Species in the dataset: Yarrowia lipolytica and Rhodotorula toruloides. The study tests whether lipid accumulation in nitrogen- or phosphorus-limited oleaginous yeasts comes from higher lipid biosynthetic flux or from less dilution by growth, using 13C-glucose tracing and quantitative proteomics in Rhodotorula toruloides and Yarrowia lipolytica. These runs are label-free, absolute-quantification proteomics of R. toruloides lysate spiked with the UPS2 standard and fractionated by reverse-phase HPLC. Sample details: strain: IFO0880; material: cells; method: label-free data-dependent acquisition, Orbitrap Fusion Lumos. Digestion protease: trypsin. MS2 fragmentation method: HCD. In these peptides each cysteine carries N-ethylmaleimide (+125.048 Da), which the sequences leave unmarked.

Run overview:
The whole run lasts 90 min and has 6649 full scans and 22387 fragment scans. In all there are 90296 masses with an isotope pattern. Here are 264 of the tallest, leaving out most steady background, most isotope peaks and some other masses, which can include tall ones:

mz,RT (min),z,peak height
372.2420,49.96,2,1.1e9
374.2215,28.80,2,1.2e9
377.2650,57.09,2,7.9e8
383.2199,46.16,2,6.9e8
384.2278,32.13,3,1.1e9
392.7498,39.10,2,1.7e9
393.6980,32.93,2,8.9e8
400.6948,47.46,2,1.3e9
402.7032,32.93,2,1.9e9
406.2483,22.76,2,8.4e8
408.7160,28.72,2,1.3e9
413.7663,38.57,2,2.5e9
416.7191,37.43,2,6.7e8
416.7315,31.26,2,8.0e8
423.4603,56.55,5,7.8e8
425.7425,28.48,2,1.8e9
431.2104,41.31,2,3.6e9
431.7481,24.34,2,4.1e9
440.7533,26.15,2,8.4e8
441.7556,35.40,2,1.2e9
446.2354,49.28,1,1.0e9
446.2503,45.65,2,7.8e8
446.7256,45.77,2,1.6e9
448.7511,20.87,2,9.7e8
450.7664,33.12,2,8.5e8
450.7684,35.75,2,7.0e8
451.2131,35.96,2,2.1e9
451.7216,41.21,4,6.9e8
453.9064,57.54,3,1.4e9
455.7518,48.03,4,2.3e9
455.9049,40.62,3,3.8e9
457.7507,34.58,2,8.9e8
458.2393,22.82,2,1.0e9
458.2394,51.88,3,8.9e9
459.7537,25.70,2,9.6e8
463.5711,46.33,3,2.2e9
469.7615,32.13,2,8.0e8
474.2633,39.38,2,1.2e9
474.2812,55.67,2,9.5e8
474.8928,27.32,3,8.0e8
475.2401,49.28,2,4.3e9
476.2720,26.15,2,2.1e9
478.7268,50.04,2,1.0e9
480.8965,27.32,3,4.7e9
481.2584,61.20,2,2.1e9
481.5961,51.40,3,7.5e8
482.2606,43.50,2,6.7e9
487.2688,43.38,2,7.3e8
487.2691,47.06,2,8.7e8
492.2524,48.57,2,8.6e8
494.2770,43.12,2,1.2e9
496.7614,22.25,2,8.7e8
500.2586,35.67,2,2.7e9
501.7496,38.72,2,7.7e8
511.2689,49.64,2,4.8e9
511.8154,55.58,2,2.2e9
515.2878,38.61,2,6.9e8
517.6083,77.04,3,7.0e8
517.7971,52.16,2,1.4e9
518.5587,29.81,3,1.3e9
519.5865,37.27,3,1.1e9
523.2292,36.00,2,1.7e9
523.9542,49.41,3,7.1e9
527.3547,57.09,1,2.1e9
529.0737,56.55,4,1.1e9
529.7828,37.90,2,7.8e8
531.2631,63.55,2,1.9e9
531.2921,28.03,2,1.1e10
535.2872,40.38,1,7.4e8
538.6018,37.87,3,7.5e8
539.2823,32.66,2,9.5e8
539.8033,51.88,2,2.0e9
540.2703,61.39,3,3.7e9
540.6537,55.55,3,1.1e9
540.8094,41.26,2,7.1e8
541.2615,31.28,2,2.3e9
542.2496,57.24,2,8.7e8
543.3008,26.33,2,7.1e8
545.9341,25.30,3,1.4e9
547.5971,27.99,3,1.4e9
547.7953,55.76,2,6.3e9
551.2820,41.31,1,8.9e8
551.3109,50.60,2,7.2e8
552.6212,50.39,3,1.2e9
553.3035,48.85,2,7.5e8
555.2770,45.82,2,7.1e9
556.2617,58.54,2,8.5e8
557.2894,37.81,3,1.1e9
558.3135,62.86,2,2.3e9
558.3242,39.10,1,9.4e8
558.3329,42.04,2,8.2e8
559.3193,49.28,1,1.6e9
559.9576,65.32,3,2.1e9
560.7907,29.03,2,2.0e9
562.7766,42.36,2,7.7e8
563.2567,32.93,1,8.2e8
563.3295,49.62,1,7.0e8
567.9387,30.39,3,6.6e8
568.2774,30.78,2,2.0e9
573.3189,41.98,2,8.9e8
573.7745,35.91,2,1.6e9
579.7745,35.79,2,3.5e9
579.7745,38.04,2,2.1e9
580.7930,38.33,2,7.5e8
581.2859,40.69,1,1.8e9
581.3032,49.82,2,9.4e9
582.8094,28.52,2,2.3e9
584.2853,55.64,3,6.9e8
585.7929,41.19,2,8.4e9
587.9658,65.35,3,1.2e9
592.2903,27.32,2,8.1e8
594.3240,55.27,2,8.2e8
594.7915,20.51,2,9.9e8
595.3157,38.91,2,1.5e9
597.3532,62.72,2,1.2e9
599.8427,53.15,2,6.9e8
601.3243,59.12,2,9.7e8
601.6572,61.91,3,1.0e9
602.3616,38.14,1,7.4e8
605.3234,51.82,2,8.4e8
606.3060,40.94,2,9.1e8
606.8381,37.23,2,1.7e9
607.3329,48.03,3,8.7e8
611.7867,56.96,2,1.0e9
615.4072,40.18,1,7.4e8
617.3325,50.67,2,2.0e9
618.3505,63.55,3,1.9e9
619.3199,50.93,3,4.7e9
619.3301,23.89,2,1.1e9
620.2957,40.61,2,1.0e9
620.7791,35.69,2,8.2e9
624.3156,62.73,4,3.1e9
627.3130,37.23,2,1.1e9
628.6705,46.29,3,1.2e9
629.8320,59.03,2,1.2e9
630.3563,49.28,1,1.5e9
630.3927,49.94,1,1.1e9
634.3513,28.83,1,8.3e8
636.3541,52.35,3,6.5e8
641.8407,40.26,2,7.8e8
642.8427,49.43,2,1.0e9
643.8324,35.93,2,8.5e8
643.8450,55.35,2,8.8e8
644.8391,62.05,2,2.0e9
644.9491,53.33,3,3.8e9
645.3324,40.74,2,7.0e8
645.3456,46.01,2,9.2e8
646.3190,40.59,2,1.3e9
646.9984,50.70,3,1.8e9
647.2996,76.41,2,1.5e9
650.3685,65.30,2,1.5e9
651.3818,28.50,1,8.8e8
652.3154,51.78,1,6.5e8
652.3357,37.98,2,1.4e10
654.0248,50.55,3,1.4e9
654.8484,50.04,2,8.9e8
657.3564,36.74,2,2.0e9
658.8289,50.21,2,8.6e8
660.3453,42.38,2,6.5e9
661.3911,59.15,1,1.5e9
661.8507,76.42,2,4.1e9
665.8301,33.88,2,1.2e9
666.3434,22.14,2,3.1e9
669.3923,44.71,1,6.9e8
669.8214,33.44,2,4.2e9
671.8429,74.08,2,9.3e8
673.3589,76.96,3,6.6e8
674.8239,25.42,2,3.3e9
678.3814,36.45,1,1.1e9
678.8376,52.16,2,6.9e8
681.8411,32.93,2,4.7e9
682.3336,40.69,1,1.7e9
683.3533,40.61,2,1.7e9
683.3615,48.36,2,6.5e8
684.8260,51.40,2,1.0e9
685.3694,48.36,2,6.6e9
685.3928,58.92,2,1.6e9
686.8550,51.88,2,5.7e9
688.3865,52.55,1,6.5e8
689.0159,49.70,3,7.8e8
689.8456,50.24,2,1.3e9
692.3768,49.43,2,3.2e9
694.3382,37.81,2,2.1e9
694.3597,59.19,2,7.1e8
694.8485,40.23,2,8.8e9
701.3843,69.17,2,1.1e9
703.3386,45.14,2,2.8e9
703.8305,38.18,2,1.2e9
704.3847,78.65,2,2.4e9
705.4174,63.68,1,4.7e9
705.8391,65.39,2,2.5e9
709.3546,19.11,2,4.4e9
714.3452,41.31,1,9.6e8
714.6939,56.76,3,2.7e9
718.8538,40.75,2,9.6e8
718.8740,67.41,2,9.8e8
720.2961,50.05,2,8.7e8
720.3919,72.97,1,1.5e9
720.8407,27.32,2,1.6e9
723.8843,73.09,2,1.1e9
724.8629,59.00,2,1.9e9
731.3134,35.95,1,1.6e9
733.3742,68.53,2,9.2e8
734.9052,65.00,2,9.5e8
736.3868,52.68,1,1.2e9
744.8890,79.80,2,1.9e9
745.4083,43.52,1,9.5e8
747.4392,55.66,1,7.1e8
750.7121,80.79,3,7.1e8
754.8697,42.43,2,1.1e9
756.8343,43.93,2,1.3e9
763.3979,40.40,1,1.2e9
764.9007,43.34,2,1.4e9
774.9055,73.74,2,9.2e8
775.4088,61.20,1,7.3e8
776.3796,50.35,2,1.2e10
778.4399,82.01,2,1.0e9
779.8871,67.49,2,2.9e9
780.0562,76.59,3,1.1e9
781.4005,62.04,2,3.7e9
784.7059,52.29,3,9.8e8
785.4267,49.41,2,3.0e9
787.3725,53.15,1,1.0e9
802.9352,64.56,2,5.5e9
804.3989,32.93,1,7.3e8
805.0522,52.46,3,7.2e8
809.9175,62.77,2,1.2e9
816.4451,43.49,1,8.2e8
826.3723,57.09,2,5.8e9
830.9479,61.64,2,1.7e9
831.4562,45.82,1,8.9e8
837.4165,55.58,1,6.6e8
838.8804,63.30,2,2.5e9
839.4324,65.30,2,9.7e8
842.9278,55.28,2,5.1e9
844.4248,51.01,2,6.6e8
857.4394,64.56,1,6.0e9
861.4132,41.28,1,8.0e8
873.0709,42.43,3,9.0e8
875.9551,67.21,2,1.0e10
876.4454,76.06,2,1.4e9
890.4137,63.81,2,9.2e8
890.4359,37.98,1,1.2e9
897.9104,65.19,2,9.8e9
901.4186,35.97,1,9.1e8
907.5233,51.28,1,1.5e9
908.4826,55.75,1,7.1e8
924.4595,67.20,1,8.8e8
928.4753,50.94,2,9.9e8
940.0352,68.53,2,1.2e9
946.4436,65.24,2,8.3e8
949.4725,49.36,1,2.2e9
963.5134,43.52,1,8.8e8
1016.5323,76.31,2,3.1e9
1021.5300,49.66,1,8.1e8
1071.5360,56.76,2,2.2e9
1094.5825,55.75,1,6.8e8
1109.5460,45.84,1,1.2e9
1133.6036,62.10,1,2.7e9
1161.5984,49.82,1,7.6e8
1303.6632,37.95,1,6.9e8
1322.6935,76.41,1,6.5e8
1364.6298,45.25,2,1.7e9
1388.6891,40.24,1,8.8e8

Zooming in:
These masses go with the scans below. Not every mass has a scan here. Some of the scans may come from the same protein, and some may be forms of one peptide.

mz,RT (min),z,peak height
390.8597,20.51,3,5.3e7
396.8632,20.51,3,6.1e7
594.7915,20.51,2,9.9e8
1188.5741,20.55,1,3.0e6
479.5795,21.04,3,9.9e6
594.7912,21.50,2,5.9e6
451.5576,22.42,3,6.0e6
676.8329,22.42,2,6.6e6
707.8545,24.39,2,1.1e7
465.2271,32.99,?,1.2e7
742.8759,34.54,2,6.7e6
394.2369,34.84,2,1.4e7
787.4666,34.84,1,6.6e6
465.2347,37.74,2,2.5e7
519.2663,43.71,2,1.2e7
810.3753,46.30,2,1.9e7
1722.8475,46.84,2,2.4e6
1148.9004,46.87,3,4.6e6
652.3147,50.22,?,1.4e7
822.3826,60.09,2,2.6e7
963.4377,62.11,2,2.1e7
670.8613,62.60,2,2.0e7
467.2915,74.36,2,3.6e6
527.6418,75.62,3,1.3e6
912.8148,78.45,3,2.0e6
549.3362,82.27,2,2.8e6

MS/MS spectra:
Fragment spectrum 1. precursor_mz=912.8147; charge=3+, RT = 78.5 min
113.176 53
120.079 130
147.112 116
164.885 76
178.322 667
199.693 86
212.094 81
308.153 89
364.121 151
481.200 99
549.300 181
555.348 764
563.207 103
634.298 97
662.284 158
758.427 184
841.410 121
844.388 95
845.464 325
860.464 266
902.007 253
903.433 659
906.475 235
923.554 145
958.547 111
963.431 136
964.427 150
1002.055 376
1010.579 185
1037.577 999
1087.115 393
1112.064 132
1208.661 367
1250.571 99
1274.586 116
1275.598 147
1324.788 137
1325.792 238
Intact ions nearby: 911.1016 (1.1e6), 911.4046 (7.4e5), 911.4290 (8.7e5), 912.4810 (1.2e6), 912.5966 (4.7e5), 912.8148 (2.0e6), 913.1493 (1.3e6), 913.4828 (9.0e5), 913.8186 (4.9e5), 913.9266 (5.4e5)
Identified fragments: y1 +K = 147.112, y5 = 555.348, y9 = 923.554, y10 +S = 1010.579, y15²⁺ = 758.427, y17²⁺ +SS = 845.464, y18²⁺ +L = 902.007, y19²⁺ +L = 958.547, y20²⁺ +S = 1002.055, y21²⁺ +A = 1037.577, y22²⁺ +V = 1087.115, y24²⁺ +DQ = 1208.661, b5 = 563.207, b6 +V = 662.284, precursor-H2O³⁺ = 906.475
Plausible peptides:
1) ATM[Oxidation]DQVASLLSSPSHALSPSAIPPTLK via the M+1 peak - 60%
2) ATM[Oxidation]DQVASLLSSPSHAISPSAIPPTLK via the M+1 peak - 30%
Mass alone cannot separate the I and L versions.
Protein: RHTO0S02e01508g1_1 (RHTO0S_02e01508g, A0A061AFS0)

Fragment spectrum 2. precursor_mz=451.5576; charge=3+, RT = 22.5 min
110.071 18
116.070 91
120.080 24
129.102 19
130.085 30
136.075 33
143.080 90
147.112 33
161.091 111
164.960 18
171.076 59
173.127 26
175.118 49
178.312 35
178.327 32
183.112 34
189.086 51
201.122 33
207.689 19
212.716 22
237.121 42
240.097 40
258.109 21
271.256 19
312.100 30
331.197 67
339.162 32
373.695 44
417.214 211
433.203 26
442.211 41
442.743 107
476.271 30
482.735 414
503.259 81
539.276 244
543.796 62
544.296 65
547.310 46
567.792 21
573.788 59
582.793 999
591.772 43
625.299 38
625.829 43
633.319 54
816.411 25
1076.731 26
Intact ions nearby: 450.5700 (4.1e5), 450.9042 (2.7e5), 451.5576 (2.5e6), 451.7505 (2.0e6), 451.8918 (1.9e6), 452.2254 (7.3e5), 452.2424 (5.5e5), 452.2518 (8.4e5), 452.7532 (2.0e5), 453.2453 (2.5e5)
Identified fragments: y1 +R = 175.118, y5 = 503.259, y7²⁺ +SR = 373.695, y8²⁺ +S = 417.214, y9²⁺ +M = 482.735, y10²⁺ +L = 539.276, y11²⁺ +S = 582.793, y12²⁺ +T = 633.319, b2 +ST = 189.086, y11-H2O²⁺ = 573.788, b2-H2O = 171.076, b3-H2O = 258.109, a2 = 161.091, internal-SL-CO = 173.127, internal-SL-H2O = 183.112, internal-SL = 201.122
Plausible peptides:
1) STSLMSSRPGSSR - 99%
Protein: BY PROTMAP: gi|472585976|gb|EMS23518.1| NADPH:quinone reductase Zn-dependent oxidoreductase [Rhodosporidium toruloides NP11] gi|647395625|emb|CDR37196.1| RHTO0S02e11848g1_1 [Rhodosporidium toruloides] (FGENESH: predicted gene_5.171, A0A0K3CDY3)

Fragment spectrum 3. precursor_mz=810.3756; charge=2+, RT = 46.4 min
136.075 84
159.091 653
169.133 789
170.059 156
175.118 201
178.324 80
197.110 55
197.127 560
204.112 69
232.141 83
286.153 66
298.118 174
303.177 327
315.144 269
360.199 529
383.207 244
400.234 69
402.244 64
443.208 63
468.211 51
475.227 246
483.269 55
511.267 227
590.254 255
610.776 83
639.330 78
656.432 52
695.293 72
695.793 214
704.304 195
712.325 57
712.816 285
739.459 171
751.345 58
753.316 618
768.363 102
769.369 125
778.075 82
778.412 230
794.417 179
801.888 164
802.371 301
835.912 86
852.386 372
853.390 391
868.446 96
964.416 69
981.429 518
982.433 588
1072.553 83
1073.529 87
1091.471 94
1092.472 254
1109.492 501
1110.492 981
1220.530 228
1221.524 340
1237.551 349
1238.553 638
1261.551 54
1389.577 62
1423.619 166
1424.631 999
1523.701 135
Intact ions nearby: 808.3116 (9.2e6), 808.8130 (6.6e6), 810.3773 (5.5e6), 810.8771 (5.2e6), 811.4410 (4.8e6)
Identified fragments: no assignments
Plausible peptides: no peptide assigned

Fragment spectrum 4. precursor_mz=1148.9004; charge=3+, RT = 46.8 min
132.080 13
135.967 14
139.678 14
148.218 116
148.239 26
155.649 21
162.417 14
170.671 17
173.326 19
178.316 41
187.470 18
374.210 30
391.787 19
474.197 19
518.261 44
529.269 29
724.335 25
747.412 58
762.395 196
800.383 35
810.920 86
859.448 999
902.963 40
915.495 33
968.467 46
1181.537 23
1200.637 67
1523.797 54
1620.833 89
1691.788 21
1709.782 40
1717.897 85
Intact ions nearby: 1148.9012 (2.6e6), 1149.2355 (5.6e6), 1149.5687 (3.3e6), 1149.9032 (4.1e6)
Identified fragments: y7 = 747.412, y7²⁺ = 374.210, y9 +PA = 915.495, y12 +PST = 1200.637, y15 +PPE = 1523.797, y15²⁺ = 762.395, y16 +P = 1620.833, y16²⁺ = 810.920, y17 +P = 1717.897, y17²⁺ = 859.448, y18²⁺ +S = 902.963, b8 = 800.383, b10 +PA = 968.467, b19-H2O = 1709.782, internal-PPPPE = 518.261
Plausible peptides:
1) VVESNPSSPAPASTASASSPPPPEPSTPAPPPPPSR - 90%
Protein: asparagine--tRNA ligase (FGENESH: predicted gene_2.193, A0A0K3C8H1)

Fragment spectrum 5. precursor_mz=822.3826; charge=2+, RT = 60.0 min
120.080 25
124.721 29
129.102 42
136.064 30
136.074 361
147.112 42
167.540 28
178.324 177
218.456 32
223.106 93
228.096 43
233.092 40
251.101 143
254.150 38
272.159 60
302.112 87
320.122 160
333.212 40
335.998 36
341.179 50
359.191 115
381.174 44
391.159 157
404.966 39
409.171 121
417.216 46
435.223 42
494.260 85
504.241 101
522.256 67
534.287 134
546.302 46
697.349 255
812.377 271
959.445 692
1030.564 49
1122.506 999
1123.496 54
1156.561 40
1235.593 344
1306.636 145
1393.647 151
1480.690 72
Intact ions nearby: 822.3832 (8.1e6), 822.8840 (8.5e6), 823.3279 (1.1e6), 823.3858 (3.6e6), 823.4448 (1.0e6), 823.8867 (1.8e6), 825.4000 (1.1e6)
Identified fragments: y1 +K = 147.112, y3 +SV = 333.212, y6 +GGS = 534.287, y7 +Y = 697.349, y8 +D = 812.377, y9 +F = 959.445, y10 +Y = 1122.506, y11 +L = 1235.593, y12 +A = 1306.636, y13 +S = 1393.647, y14 +S = 1480.690, b2 +YS = 251.101, b4 +SA = 409.171, b5 +L = 522.256, y1-H2O = 129.102, b2-H2O = 233.092, b3-H2O = 320.122, b4-H2O = 391.159, b5-H2O = 504.241, a2 = 223.106, a4 = 381.174, a5 = 494.260, internal-SAL-H2O = 254.150, internal-SAL = 272.159, internal-SSAL = 359.191, internal-SALY = 435.223, immonium F = 120.080, immonium Y = 136.074
Plausible peptides:
1) YSSALYFDYGGSSVK - 99%
Protein: C2 domain protein (AAT19DRAFT_12359, A0A2T0AG04)

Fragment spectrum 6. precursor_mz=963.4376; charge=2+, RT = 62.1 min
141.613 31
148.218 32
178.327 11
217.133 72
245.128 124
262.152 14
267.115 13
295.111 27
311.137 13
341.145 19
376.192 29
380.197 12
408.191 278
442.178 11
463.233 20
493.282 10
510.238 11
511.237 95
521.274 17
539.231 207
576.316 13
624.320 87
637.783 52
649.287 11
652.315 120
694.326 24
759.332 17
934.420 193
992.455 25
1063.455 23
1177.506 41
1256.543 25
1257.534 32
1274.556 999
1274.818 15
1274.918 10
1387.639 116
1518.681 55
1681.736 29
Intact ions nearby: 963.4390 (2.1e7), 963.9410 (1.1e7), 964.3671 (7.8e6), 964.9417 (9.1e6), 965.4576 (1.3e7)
Identified fragments: y2 +SR = 262.152, y3 +N = 376.192, y6 +TGD = 649.287, y9 +PST = 934.420, y10 +E = 1063.455, y11 +N = 1177.506, y12 +P = 1274.556, y12²⁺ = 637.783, y13 +L = 1387.639, y13²⁺ = 694.326, y14 +M = 1518.681, y15 +Y = 1681.736, b2 +PF = 245.128, b3 +Y = 408.191, b4 +M = 539.231, b5 +L = 652.315, b8 +PNE = 992.455, y12-H2O = 1256.543, y12-NH3 = 1257.534, a2 = 217.133, a3 = 380.197, a4 = 511.237, a5 = 624.320, internal-YM-CO = 267.115, internal-YM = 295.111, internal-FY = 311.137, internal-PNE = 341.145, internal-FYM = 442.178
Plausible peptides:
1) PFYMLPNEPSTTGDNSR - 99%
Protein: asparagine--tRNA ligase (FGENESH: predicted gene_2.193, A0A0K3C8H1)

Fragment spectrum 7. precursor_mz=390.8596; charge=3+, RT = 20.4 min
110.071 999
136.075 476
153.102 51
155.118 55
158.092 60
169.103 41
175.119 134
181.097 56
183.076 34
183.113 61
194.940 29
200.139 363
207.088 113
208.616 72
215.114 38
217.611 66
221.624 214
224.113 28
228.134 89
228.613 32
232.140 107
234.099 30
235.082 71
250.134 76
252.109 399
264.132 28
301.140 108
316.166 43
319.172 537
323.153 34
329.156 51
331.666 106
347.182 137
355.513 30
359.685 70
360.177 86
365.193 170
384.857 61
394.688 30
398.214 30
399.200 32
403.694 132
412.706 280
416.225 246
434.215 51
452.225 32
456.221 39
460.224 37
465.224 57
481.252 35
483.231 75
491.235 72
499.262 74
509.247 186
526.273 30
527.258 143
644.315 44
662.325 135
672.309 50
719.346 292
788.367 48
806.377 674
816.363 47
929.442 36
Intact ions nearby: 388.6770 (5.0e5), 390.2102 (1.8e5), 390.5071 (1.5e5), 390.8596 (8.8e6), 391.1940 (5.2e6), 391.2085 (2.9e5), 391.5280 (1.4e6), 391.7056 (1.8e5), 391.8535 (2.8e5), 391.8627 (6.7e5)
Identified fragments: y1 +R = 175.119, y2 +G = 232.140, y3 +S = 319.172, y4 +P = 416.225, y4²⁺ = 208.616, y5 +T[Dehydrated] = 499.262, y5²⁺ = 250.134, y6 +Y = 662.325, y6²⁺ = 331.666, y7 +G = 719.346, y7²⁺ = 360.177, y8 +S = 806.377, y8²⁺ = 403.694, b2 +HN = 252.109, b3 +I = 365.193, b4 +S = 452.225, b5 +G = 509.247, b6 +Y = 672.309, y1-NH3 = 158.092, y2-NH3 = 215.114, y4-H2O = 398.214, y4-NH3 = 399.200, y5-H2O = 481.252, y6-H2O = 644.315, y6-NH3²⁺ = 323.153, y8-H2O = 788.367, y8-H2O²⁺ = 394.688, b2-H2O = 234.099, b2-NH3 = 235.082, b3-H2O = 347.182, b4-H2O = 434.215, b4-H2O²⁺ = 217.611, b5-H2O = 491.235, a2 = 224.113, precursor-H2O³⁺ = 384.857, internal-T[Dehydrated]P-CO = 153.102, internal-T[Dehydrated]P = 181.097, internal-NI-CO = 200.139, internal-NI = 228.134, immonium H = 110.071, immonium Y = 136.075
Plausible peptides:
1) HNISGYT[Dehydrated]PSGR - 90%
Protein: asparagine--tRNA ligase (FGENESH: predicted gene_2.193, A0A0K3C8H1)

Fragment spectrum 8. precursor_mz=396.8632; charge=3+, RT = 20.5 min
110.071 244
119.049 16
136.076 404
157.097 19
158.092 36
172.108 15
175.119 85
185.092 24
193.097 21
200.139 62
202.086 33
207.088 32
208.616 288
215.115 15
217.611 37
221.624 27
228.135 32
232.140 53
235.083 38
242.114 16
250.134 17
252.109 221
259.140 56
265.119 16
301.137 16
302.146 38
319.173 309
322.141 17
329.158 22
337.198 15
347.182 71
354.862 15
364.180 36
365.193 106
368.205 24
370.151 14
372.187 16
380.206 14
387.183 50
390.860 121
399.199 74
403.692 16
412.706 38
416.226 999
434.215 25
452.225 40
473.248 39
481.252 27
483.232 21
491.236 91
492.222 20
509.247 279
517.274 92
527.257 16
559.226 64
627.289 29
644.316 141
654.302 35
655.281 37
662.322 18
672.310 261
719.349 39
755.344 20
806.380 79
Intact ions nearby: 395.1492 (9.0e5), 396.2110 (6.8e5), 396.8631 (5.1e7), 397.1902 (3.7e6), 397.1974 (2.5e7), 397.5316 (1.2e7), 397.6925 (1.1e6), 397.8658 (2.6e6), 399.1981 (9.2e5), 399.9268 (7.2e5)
Relative to scan 7, this peptide measures about 18.01 Da heavier. Shared peaks include that scan's b4, b5, b6, y1, y2, y3, y4 and y4²⁺. Moved by the same mass, divided by the ion's charge: scan 7's y5 to 517.274, y5²⁺ to 259.140.
Identified fragments: y1 +R = 175.119, y2 +G = 232.140, y3 +S = 319.173, y4 +P = 416.226, y4²⁺ = 208.616, y5 +T = 517.274, y5²⁺ = 259.140, b2 +HN = 252.109, b3 +I = 365.193, b4 +S = 452.225, b5 +G = 509.247, b6 +Y = 672.310, b7²⁺ +T = 387.183, y1-NH3 = 158.092, y2-NH3 = 215.115, y3-NH3 = 302.146, y4-NH3 = 399.199, y5-H2O²⁺ = 250.134, y6-H2O = 662.322, y7-H2O = 719.349, y8-H2O = 806.380, y8-H2O²⁺ = 403.692, b2-NH3 = 235.083, b3-H2O = 347.182, b4-H2O = 434.215, b4-H2O²⁺ = 217.611, b5-H2O = 491.236, b5-NH3 = 492.222, b6-H2O = 654.302, b6-NH3 = 655.281, b7-H2O = 755.344, a3 = 337.198, a5 = 481.252, a6 = 644.316, precursor-H2O³⁺ = 390.860, internal-PS-CO = 157.097, internal-PS = 185.092, internal-NI-CO = 200.139, internal-NI = 228.135, internal-PSG = 242.114, internal-YT = 265.119, internal-GYT = 322.141, internal-NISG = 372.187, immonium H = 110.071, immonium Y = 136.076
Plausible peptides:
1) HNISGYTPSGR - 99%
Protein: asparagine--tRNA ligase (FGENESH: predicted gene_2.193, A0A0K3C8H1)

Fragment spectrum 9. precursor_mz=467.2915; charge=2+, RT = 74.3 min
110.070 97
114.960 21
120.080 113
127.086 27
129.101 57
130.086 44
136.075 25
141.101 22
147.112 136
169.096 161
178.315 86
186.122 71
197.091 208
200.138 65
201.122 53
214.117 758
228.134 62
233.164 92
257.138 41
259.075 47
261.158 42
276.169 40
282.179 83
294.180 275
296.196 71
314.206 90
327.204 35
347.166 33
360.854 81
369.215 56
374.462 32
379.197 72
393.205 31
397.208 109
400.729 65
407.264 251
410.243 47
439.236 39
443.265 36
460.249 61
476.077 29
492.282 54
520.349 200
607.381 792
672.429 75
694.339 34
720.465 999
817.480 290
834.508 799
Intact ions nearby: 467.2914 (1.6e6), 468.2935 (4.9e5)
Identified fragments: y1 +K = 147.112, y2 +F = 294.180, y3 +L = 407.264, y4 +I = 520.349, y5 +S = 607.381, y6 +I = 720.465, y7 +N = 834.508, b2 +VN = 214.117, b3 +I = 327.204, y1-H2O = 129.101, y1-NH3 = 130.086, y2-H2O = 276.169, y7-NH3 = 817.480, b2-NH3 = 197.091, b4-NH3 = 397.208, a2 = 186.122, internal-NI-CO = 200.138, internal-IS = 201.122, internal-NI = 228.134, internal-LF-CO = 233.164, internal-LF = 261.158, internal-ISI-H2O = 296.196, internal-ISI = 314.206, immonium F = 120.080
Plausible peptides:
1) VNISILFK - 99%
Protein: C2 domain protein (AAT19DRAFT_12359, A0A2T0AG04)

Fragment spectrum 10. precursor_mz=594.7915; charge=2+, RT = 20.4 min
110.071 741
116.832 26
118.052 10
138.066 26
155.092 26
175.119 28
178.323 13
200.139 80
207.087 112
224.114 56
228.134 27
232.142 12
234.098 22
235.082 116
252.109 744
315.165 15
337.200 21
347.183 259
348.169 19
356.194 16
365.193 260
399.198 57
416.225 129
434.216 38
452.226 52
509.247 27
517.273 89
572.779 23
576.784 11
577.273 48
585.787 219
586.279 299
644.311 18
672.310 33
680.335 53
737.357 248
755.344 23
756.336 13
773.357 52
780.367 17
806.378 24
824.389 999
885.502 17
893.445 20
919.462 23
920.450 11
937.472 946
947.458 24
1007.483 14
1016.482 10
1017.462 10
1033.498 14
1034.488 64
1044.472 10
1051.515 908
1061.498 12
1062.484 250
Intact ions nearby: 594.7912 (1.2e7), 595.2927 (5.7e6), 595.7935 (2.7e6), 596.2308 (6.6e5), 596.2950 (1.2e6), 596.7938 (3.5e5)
The same neutral mass as scan 8, in a different charge state and at about the same time. Shared peaks include that scan's b3, b4, b5, b6, y1, y2, y4 and y5.
Identified fragments: y1 +R = 175.119, y2 +G = 232.142, y4 +PS = 416.225, y5 +T = 517.273, y6 +Y = 680.335, y7 +G = 737.357, y8 +S = 824.389, y9 +I = 937.472, y10 +N = 1051.515, b2 +HN = 252.109, b3 +I = 365.193, b4 +S = 452.226, b5 +G = 509.247, b6 +Y = 672.310, b7 +T = 773.357, y4-NH3 = 399.198, y8-H2O = 806.378, y9-H2O = 919.462, y9-NH3 = 920.450, y10-H2O = 1033.498, y10-NH3 = 1034.488, b2-H2O = 234.098, b2-NH3 = 235.082, b3-H2O = 347.183, b3-NH3 = 348.169, b4-H2O = 434.216, b7-H2O = 755.344, b7-NH3 = 756.336, a2 = 224.114, a3 = 337.200, a6 = 644.311, precursor-H2O²⁺ = 585.787, precursor-NH3²⁺ = 586.279, internal-NI-CO = 200.139, internal-NI = 228.134, internal-NIS = 315.165, immonium H = 110.071
Plausible peptides:
1) HNISGYTPSGR - 99%
Protein: asparagine--tRNA ligase (FGENESH: predicted gene_2.193, A0A0K3C8H1)

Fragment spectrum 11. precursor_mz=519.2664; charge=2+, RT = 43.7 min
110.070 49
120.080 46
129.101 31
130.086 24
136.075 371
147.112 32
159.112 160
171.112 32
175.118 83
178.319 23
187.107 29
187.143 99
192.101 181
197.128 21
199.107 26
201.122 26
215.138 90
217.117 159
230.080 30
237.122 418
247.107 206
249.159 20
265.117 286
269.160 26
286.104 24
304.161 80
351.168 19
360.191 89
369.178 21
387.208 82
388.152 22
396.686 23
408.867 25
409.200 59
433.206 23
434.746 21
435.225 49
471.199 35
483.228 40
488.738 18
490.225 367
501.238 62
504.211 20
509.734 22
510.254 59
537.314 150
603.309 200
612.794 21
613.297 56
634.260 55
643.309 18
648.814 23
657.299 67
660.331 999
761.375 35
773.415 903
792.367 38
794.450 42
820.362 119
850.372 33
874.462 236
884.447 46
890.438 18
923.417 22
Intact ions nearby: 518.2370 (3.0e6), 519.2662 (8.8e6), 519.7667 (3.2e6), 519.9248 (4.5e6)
Identified fragments: y1 +R = 175.118, y2 +E = 304.161, y3 +Q[Deamidated] = 433.206, y4 +G = 490.225, y5 +L = 603.309, y6 +G = 660.331, y7 +I = 773.415, y7²⁺ = 387.208, y8 +T = 874.462, b2 +YT = 265.117, b4 +IG = 435.225, y6-NH3 = 643.309, b2-H2O = 247.107, b3-H2O = 360.191, a2 = 237.122, precursor-H2O²⁺ = 510.254, internal-IG = 171.112, internal-TI-CO = 187.143, internal-TI-H2O = 197.128, internal-TI = 215.138, immonium Y = 136.075
Plausible peptides:
1) YTIGLGQ[Deamidated]ER - 99%
Protein: asparagine--tRNA ligase (FGENESH: predicted gene_2.193, A0A0K3C8H1)

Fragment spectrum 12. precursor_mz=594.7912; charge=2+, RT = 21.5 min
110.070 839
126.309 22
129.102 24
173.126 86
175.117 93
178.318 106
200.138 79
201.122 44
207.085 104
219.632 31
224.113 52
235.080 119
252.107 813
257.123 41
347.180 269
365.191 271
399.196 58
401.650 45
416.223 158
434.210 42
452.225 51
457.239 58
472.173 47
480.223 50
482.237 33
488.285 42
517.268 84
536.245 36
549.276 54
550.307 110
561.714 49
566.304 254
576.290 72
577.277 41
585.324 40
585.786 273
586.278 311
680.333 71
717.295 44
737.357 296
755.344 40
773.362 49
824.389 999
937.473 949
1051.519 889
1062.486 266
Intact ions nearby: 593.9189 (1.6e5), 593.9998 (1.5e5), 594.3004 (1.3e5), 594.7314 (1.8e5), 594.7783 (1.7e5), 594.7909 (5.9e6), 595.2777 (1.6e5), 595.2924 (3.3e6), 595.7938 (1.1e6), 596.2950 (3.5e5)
The same neutral mass as scan 8, at another charge. The peaks in common include scan 8's b2, b3, b4, y1, y4 and y5.
Identified fragments: y1 +R = 175.117, y4 +PSG = 416.223, y5 +T = 517.268, y6 +Y = 680.333, y7 +G = 737.357, y8 +S = 824.389, y9 +I = 937.473, y10 +N = 1051.519, b2 +HN = 252.107, b3 +I = 365.191, b4 +S = 452.225, b7 +GYT = 773.362, y4-NH3 = 399.196, b2-NH3 = 235.080, b3-H2O = 347.180, b4-H2O = 434.210, b7-H2O = 755.344, a2 = 224.113, precursor-H2O²⁺ = 585.786, precursor-NH3²⁺ = 586.278, internal-IS-CO = 173.126, internal-IS = 201.122, immonium H = 110.070
Plausible peptides:
1) HNISGYTPSGR - 99%
Protein: asparagine--tRNA ligase (FGENESH: predicted gene_2.193, A0A0K3C8H1)

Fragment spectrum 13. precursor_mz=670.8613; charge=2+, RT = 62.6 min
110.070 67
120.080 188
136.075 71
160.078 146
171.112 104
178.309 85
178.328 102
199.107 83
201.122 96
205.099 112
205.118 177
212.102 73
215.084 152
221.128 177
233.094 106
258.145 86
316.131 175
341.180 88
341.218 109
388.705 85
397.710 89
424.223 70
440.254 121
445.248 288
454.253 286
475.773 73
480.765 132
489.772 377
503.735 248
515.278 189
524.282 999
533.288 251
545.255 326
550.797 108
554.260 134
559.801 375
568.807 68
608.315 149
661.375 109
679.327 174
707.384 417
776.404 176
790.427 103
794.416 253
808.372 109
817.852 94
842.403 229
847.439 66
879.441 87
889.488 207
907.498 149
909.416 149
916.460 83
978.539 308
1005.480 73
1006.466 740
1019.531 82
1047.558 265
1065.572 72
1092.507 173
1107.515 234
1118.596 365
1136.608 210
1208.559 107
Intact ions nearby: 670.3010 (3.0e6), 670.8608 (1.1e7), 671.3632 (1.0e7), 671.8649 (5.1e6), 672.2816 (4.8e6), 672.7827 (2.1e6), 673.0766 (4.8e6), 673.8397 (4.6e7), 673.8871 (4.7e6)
Identified fragments: y2 +VS = 205.118, b6 = 608.315, b7 +V = 707.384, b8 +S = 794.416, b8²⁺ = 397.710, b9 +L = 907.498, b9²⁺ = 454.253, b10 +A = 978.539, b10²⁺ = 489.772, b11 +S = 1065.572, b11²⁺ = 533.288, b12 +A = 1136.608, b12²⁺ = 568.807, y3-H2O = 258.145, b8-H2O = 776.404, b8-H2O²⁺ = 388.705, b9-H2O = 889.488, b9-H2O²⁺ = 445.248, b10-H2O²⁺ = 480.765, b11-H2O = 1047.558, b11-H2O²⁺ = 524.282, b12-H2O = 1118.596, b12-H2O²⁺ = 559.801, internal-AV = 171.112, internal-SL = 201.122, immonium H = 110.070
Plausible peptides:
1) AQHASLVSLASAVS - 99%
Protein: RHTO0S02e01508g1_1 (RHTO0S_02e01508g, A0A061AFS0)

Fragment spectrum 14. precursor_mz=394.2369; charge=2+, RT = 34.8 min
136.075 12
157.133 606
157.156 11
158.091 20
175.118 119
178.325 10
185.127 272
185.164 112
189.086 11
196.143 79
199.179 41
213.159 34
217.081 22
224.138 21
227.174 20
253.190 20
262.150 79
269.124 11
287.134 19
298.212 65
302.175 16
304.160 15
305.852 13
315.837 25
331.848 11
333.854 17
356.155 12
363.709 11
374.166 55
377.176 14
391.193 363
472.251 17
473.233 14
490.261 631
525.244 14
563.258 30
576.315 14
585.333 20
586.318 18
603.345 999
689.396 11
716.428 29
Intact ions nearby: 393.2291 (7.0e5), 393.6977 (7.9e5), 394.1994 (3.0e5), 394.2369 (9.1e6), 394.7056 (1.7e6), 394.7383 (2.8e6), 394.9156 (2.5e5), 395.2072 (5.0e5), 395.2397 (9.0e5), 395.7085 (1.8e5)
Identified fragments: y1 +R = 175.118, y2 +E = 304.160, y3 +S = 391.193, y4 +V = 490.261, y5 +L = 603.345, y5²⁺ = 302.175, y6 +L = 716.428, b2 +AL = 185.127, b3 +L = 298.212, y1-NH3 = 158.091, y2-NH3 = 287.134, y3-NH3 = 374.166, y4-H2O = 472.251, y4-NH3 = 473.233, y5-H2O = 585.333, y5-NH3 = 586.318, a2 = 157.133, internal-LV-CO = 185.164, internal-SE-CO = 189.086, internal-LL-CO = 199.179, internal-LV = 213.159, internal-SE = 217.081, internal-LL = 227.174
Plausible peptides:
1) ALLVSER - 95%
Protein: asparagine--tRNA ligase (FGENESH: predicted gene_2.193, A0A0K3C8H1)

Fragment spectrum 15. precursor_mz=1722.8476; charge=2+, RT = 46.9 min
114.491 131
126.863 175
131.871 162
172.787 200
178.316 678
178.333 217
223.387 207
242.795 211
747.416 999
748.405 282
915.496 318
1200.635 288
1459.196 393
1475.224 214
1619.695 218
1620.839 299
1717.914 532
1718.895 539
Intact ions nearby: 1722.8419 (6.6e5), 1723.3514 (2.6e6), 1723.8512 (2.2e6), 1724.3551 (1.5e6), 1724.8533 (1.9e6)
Same neutral mass as scan 4, at another charge and at about the same time. Recurring here: scan 4's y7, y9, y12, y16 and y17.
Identified fragments: y7 = 747.416, y9 +PA = 915.496, y12 +PST = 1200.635, y16 = 1620.839, y17 +P = 1717.914
Plausible peptides:
1) VVESNPSSPAPASTASASSPPPPEPSTPAPPPPPSR - 60%
Protein: asparagine--tRNA ligase (FGENESH: predicted gene_2.193, A0A0K3C8H1), if the peptide is right

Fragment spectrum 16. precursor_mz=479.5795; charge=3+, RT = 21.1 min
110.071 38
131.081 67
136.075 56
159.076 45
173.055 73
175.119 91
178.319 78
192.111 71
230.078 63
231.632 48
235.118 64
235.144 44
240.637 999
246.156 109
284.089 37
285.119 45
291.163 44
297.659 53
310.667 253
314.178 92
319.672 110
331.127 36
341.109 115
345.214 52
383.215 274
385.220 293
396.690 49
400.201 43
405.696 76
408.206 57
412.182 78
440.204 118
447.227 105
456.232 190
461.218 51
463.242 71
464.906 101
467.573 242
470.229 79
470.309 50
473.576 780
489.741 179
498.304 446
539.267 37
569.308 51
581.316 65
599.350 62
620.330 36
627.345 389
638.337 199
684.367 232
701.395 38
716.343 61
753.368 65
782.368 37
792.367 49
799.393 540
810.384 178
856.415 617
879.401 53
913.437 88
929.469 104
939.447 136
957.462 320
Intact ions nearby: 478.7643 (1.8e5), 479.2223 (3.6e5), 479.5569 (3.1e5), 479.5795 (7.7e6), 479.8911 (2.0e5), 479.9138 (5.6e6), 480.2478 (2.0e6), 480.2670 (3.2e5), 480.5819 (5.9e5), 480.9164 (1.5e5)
Identified fragments: y1 +R = 175.119, y2 +A = 246.156, y3 +H = 383.215, y3²⁺ = 192.111, y4²⁺ +P = 240.637, y5 +T = 581.316, y5²⁺ = 291.163, y6 +G = 638.337, y6²⁺ = 319.672, y7 +D = 753.368, y8 +G = 810.384, y8²⁺ = 405.696, b3 +RVE = 385.220, b4 +L = 498.304, b5 +E = 627.345, b5²⁺ = 314.178, b6 +G = 684.367, b7 +D = 799.393, b7²⁺ = 400.201, b8 +G = 856.415, b9 +T = 957.462, y4-NH3 = 463.242, y6-H2O = 620.330, y6-H2O²⁺ = 310.667, y8-H2O = 792.367, y8-H2O²⁺ = 396.690, b7-NH3 = 782.368, b9-H2O²⁺ = 470.229, a4 = 470.309, a5 = 599.350, a9 = 929.469, precursor-H2O³⁺ = 473.576, internal-GT-CO = 131.081, internal-GT = 159.076, internal-GD = 173.055, internal-GDG = 230.078, internal-PH = 235.118, internal-GDGT = 331.127, immonium H = 110.071
Plausible peptides:
1) RVELEGDGTPHAR - 99%
Protein: BY PROTMAP: gi|472583466|gb|EMS21099.1| glycosyltransferase family 32 protein [Rhodosporidium toruloides NP11] gi|647396825|emb|CDR39412.1| RHTO0S04e04874g1_1 [Rhodosporidium toruloides] (FGENESH: predicted gene_9.157, A0A0K3CKI6)

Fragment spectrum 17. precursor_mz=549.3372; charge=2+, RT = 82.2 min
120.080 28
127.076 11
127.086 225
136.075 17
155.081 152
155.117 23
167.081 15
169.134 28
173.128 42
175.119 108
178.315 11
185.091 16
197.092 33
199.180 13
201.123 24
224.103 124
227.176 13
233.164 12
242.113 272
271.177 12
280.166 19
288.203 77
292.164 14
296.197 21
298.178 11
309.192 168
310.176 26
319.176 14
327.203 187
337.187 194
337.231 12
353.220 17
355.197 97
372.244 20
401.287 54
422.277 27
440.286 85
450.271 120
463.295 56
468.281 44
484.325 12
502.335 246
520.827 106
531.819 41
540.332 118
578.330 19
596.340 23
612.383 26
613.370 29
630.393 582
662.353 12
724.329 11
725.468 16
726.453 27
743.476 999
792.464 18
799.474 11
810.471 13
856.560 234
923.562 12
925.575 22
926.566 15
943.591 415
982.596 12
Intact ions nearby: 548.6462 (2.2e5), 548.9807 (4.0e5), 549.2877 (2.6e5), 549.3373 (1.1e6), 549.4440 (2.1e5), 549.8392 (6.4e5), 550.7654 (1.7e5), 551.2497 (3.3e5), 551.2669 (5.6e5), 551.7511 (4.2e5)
Identified fragments: y1 +R = 175.119, y2 +L = 288.203, y3 +L = 401.287, y4 +T = 502.335, y5 +Q = 630.393, y6 +L = 743.476, y6²⁺ = 372.244, y7 +I = 856.560, y8 +S = 943.591, y9²⁺ +P = 520.827, b2 +GP = 155.081, b3 +S = 242.113, b4 +I = 355.197, b5 +L = 468.281, b6 +Q = 596.340, b8 +TL = 810.471, b9 +L = 923.562, y2-NH3 = 271.177, y4-H2O = 484.325, y5-H2O = 612.383, y5-NH3 = 613.370, y6-H2O = 725.468, y6-NH3 = 726.453, y8-H2O = 925.575, y8-NH3 = 926.566, y8-H2O²⁺ = 463.295, b3-H2O = 224.103, b4-H2O = 337.187, b5-H2O = 450.271, b6-H2O = 578.330, b8-H2O = 792.464, a2 = 127.086, a4 = 327.203, a5 = 440.286, precursor-H2O²⁺ = 540.332, internal-PS-H2O = 167.081, internal-SI-CO = 173.128, internal-PS = 185.091, internal-IL-CO = 199.180, internal-SI = 201.123, internal-IL = 227.176, internal-PSI-H2O = 280.166, internal-PSI = 298.178
Plausible peptides:
1) GPSILQTLLR - 99%
Protein: BY PROTMAP: gi|472585976|gb|EMS23518.1| NADPH:quinone reductase Zn-dependent oxidoreductase [Rhodosporidium toruloides NP11] gi|647395625|emb|CDR37196.1| RHTO0S02e11848g1_1 [Rhodosporidium toruloides] (FGENESH: predicted gene_5.171, A0A0K3CDY3)

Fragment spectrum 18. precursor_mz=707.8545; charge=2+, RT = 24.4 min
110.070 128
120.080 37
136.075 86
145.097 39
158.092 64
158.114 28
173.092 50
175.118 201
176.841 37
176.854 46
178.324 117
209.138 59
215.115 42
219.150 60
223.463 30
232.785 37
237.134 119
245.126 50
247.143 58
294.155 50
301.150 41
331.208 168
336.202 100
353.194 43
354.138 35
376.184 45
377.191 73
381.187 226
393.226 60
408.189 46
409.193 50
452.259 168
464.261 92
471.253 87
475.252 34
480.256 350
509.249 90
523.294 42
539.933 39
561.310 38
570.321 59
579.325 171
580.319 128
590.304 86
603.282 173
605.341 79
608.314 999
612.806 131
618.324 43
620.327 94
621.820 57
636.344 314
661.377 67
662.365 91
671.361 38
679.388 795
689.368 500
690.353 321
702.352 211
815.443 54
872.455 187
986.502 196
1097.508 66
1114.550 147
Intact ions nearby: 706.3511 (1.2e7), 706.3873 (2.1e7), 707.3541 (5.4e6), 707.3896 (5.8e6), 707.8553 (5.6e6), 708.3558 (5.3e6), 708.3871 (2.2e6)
Identified fragments: y1 +R = 175.118, y5 = 603.282, y6 +V = 702.352, y7 +L = 815.443, y8 +G = 872.455, y9 +N = 986.502, y10 +Q = 1114.550, y11²⁺ +Q = 621.820, b2 +TA = 173.092, b3 +Q = 301.150, y1-NH3 = 158.092, y11-H2O²⁺ = 612.806, a2 = 145.097
Plausible peptides:
1) TAQQNGLVNQADR - 99%
Protein: Metallo-dependent phosphatase-like protein (FGENESH: predicted gene_1.708, A0A0K3C8B7)

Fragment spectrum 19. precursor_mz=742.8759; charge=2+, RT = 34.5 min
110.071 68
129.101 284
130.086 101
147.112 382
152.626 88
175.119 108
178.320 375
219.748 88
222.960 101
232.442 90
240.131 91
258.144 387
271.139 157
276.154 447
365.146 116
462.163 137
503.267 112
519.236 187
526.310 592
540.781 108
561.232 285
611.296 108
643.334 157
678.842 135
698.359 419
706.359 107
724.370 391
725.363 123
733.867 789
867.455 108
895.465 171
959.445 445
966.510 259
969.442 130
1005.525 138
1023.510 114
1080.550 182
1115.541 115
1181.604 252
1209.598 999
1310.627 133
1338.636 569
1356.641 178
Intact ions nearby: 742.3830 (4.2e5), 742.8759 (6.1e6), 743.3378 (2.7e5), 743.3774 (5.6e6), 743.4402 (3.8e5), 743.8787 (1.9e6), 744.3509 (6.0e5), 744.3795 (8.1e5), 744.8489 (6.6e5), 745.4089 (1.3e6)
Identified fragments: no assignments
Plausible peptides: no confident match

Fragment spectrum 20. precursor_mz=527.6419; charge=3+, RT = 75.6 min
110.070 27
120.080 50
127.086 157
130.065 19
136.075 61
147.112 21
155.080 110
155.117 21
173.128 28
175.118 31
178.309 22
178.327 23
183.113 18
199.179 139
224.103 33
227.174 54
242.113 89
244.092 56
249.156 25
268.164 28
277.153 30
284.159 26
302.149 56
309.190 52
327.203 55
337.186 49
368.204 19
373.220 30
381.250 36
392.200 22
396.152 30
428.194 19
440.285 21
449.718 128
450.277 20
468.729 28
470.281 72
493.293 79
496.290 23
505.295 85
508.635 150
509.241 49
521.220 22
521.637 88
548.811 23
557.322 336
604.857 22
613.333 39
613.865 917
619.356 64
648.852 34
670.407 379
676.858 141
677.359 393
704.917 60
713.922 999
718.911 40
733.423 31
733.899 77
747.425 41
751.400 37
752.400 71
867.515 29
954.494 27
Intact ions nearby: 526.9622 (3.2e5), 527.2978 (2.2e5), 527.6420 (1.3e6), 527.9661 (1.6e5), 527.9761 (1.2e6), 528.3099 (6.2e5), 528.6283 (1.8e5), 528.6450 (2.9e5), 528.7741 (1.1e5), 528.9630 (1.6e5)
Compared with scan 17, the neutral mass is about 483.24 Da heavier. The peaks in common include that scan's b2, b3 and y1. Moved by the same mass, divided by the ion's charge: that scan's y6²⁺ to 613.865 (y10²⁺ here).
Identified fragments: y1 +R = 175.118, y3 +PT = 373.220, y8²⁺ = 493.293, y9²⁺ +Q = 557.322, y10²⁺ +L = 613.865, y11²⁺ +I = 670.407, y12²⁺ +S = 713.922, y13³⁺ +P = 508.635, b2 +GP = 155.080, b3 +S = 242.113, b11²⁺ = 604.857, y9-NH3²⁺ = 548.811, y12-H2O²⁺ = 704.917, b3-H2O = 224.103, b4-H2O = 337.186, a2 = 127.086, precursor-H2O³⁺ = 521.637, internal-IL-CO = 199.179, internal-IL = 227.174, internal-LREP = 496.290
Plausible peptides:
1) GPSILQTLLREPTR - 99%
Protein: BY PROTMAP: gi|472585976|gb|EMS23518.1| NADPH:quinone reductase Zn-dependent oxidoreductase [Rhodosporidium toruloides NP11] gi|647395625|emb|CDR37196.1| RHTO0S02e11848g1_1 [Rhodosporidium toruloides] (FGENESH: predicted gene_5.171, A0A0K3CDY3)

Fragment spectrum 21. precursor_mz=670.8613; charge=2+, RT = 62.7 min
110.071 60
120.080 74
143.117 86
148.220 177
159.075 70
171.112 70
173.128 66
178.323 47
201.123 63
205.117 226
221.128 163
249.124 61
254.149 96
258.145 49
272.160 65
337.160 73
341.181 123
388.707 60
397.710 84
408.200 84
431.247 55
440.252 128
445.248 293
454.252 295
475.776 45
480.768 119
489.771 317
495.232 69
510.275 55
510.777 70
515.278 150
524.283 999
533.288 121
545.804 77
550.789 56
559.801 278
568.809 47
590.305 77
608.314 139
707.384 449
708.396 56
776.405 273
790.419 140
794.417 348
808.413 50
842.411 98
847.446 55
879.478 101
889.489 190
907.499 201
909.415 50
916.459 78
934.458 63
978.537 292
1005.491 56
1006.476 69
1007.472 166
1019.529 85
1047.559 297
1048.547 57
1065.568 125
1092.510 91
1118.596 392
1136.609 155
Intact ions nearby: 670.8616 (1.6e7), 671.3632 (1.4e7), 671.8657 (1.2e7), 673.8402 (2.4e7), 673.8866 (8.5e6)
The same precursor as scan 13 and at about the same time. Shared peaks include scan 13's b9²⁺, b10, b10²⁺, b11, b11²⁺, b12, b12²⁺ and y2.
Identified fragments: y2 +VS = 205.117, b3 +AQH = 337.160, b4 +A = 408.200, b5 +S = 495.232, b6 +L = 608.314, b7 +V = 707.384, b8 +S = 794.417, b8²⁺ = 397.710, b9 +L = 907.499, b9²⁺ = 454.252, b10 +A = 978.537, b10²⁺ = 489.771, b11 +S = 1065.568, b11²⁺ = 533.288, b12 +A = 1136.609, b12²⁺ = 568.809, y3-H2O = 258.145, b6-H2O = 590.305, b8-H2O = 776.405, b8-H2O²⁺ = 388.707, b9-H2O = 889.489, b9-H2O²⁺ = 445.248, b10-H2O²⁺ = 480.768, b11-H2O = 1047.559, b11-NH3 = 1048.547, b11-H2O²⁺ = 524.283, b12-H2O = 1118.596, b12-H2O²⁺ = 559.801, internal-AV-CO = 143.117, internal-AS = 159.075, internal-AV = 171.112, internal-SL-CO = 173.128, internal-SL = 201.123, internal-ASL-H2O = 254.149, internal-ASL = 272.160, immonium H = 110.071
Plausible peptides:
1) AQHASLVSLASAVS - 99%
Protein: RHTO0S02e01508g1_1 (RHTO0S_02e01508g, A0A061AFS0)

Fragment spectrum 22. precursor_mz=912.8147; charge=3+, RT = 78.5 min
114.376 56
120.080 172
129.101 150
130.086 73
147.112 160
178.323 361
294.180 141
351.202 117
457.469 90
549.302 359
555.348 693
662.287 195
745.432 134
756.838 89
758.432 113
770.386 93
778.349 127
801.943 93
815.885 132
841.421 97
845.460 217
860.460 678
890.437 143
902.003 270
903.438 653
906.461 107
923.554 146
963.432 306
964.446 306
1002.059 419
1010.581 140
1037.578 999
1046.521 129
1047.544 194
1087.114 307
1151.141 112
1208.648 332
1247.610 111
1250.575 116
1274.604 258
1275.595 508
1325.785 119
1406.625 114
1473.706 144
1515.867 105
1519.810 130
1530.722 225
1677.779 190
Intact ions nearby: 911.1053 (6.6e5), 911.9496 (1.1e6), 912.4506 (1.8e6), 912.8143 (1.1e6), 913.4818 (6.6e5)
Identified fragments: y1 +K = 147.112, y5 = 555.348, y9 = 923.554, y10 +S = 1010.581, y15²⁺ = 758.432, y16²⁺ +S = 801.943, y17²⁺ +S = 845.460, y18²⁺ +L = 902.003, y20²⁺ +SL = 1002.059, y21²⁺ +A = 1037.578, y22²⁺ +V = 1087.114, y23²⁺ +Q = 1151.141, y24²⁺ +D = 1208.648, b6 = 662.287, b10 = 1046.521, y1-H2O = 129.101, y1-NH3 = 130.086
Plausible peptides:
1) ATM[Oxidation]DQVASLLSSPSHALSPSAIPPTLK via the M+1 peak - 65%
2) ATM[Oxidation]DQVASLLSSPSHAISPSAIPPTLK via the M+1 peak - 30%
Mass alone cannot separate the I and L versions.
Protein: RHTO0S02e01508g1_1 (RHTO0S_02e01508g, A0A061AFS0)

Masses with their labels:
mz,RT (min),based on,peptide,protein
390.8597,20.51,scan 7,HNISGYT[Dehydrated]PSGR,asparagine--tRNA ligase (A0A0K3C8H1)
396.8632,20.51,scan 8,HNISGYTPSGR,asparagine--tRNA ligase (A0A0K3C8H1)
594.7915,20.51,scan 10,HNISGYTPSGR,asparagine--tRNA ligase (A0A0K3C8H1)
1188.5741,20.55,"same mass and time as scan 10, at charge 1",HNISGYTPSGR,asparagine--tRNA ligase (A0A0K3C8H1)
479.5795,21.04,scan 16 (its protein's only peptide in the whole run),RVELEGDGTPHAR,BY PROTMAP: gi|472583466|gb|EMS21099.1| glycosyltransferase family 32 protein [Rhodosporidium toruloides NP11] gi|647396825|emb|CDR39412.1| RHTO0S04e04874g1_1 [Rhodosporidium toruloides] (A0A0K3CKI6) (rests on one peptide)
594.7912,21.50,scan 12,HNISGYTPSGR,asparagine--tRNA ligase (A0A0K3C8H1)
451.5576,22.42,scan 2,STSLMSSRPGSSR,BY PROTMAP: gi|472585976|gb|EMS23518.1| NADPH:quinone reductase Zn-dependent oxidoreductase [Rhodosporidium toruloides NP11] gi|647395625|emb|CDR37196.1| RHTO0S02e11848g1_1 [Rhodosporidium toruloides] (A0A0K3CDY3)
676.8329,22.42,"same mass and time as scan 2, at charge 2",STSLMSSRPGSSR,BY PROTMAP: gi|472585976|gb|EMS23518.1| NADPH:quinone reductase Zn-dependent oxidoreductase [Rhodosporidium toruloides NP11] gi|647395625|emb|CDR37196.1| RHTO0S02e11848g1_1 [Rhodosporidium toruloides] (A0A0K3CDY3)
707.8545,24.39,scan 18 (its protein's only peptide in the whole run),TAQQNGLVNQADR,Metallo-dependent phosphatase-like protein (A0A0K3C8B7) (rests on one peptide)
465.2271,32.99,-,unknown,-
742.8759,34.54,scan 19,unknown,-
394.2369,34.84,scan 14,ALLVSER,asparagine--tRNA ligase (A0A0K3C8H1)
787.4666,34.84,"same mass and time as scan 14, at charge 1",ALLVSER,asparagine--tRNA ligase (A0A0K3C8H1)
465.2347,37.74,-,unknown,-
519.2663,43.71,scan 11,YTIGLGQ[Deamidated]ER,asparagine--tRNA ligase (A0A0K3C8H1)
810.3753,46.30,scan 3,unknown,-
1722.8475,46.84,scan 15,VVESNPSSPAPASTASASSPPPPEPSTPAPPPPPSR (uncertain),"asparagine--tRNA ligase (A0A0K3C8H1), if the peptide is right"
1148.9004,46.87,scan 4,VVESNPSSPAPASTASASSPPPPEPSTPAPPPPPSR,asparagine--tRNA ligase (A0A0K3C8H1)
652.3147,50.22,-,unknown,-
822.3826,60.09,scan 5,YSSALYFDYGGSSVK,C2 domain protein (A0A2T0AG04)
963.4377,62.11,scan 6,PFYMLPNEPSTTGDNSR,asparagine--tRNA ligase (A0A0K3C8H1)
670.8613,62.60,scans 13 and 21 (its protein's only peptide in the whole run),AQHASLVSLASAVS,RHTO0S02e01508g1_1 (A0A061AFS0) (rests on one peptide)
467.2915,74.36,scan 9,VNISILFK,C2 domain protein (A0A2T0AG04)
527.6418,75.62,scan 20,GPSILQTLLREPTR,BY PROTMAP: gi|472585976|gb|EMS23518.1| NADPH:quinone reductase Zn-dependent oxidoreductase [Rhodosporidium toruloides NP11] gi|647395625|emb|CDR37196.1| RHTO0S02e11848g1_1 [Rhodosporidium toruloides] (A0A0K3CDY3)
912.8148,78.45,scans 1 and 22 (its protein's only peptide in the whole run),ATM[Oxidation]DQVASLLSSPSHALSPSAIPPTLK via the M+1 peak (I or L uncertain),RHTO0S02e01508g1_1 (A0A061AFS0) (rests on one peptide)
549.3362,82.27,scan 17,GPSILQTLLR,BY PROTMAP: gi|472585976|gb|EMS23518.1| NADPH:quinone reductase Zn-dependent oxidoreductase [Rhodosporidium toruloides NP11] gi|647395625|emb|CDR37196.1| RHTO0S02e11848g1_1 [Rhodosporidium toruloides] (A0A0K3CDY3)

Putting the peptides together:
- Scans 1, 13, 21 and 22: 2 peptides of RHTO0S02e01508g1_1 (RHTO0S_02e01508g, A0A061AFS0). These scans cover residues 334-374 of its 425 residues.
- Scans 2, 17 and 20: 3 peptides of BY PROTMAP: gi|472585976|gb|EMS23518.1| NADPH:quinone reductase Zn-dependent oxidoreductase [Rhodosporidium toruloides NP11] gi|647395625|emb|CDR37196.1| RHTO0S02e11848g1_1 [Rhodosporidium toruloides] (FGENESH: predicted gene_5.171, A0A0K3CDY3). These scans cover residues 2-15 and 728-740 of its 1359 residues.
- Scans 4, 6, 7, 8, 10, 11, 12 and 14: 5 peptides of asparagine--tRNA ligase (FGENESH: predicted gene_2.193, A0A0K3C8H1). These scans cover residues 208-243, 343-349, 411-427, 627-635 and 1003-1013 of its 1058 residues. Scan 15 may belong here too.
- Scans 5 and 9: 2 peptides of C2 domain protein (AAT19DRAFT_12359, A0A2T0AG04). These scans cover residues 877-884 and 965-979 of its 1156 residues.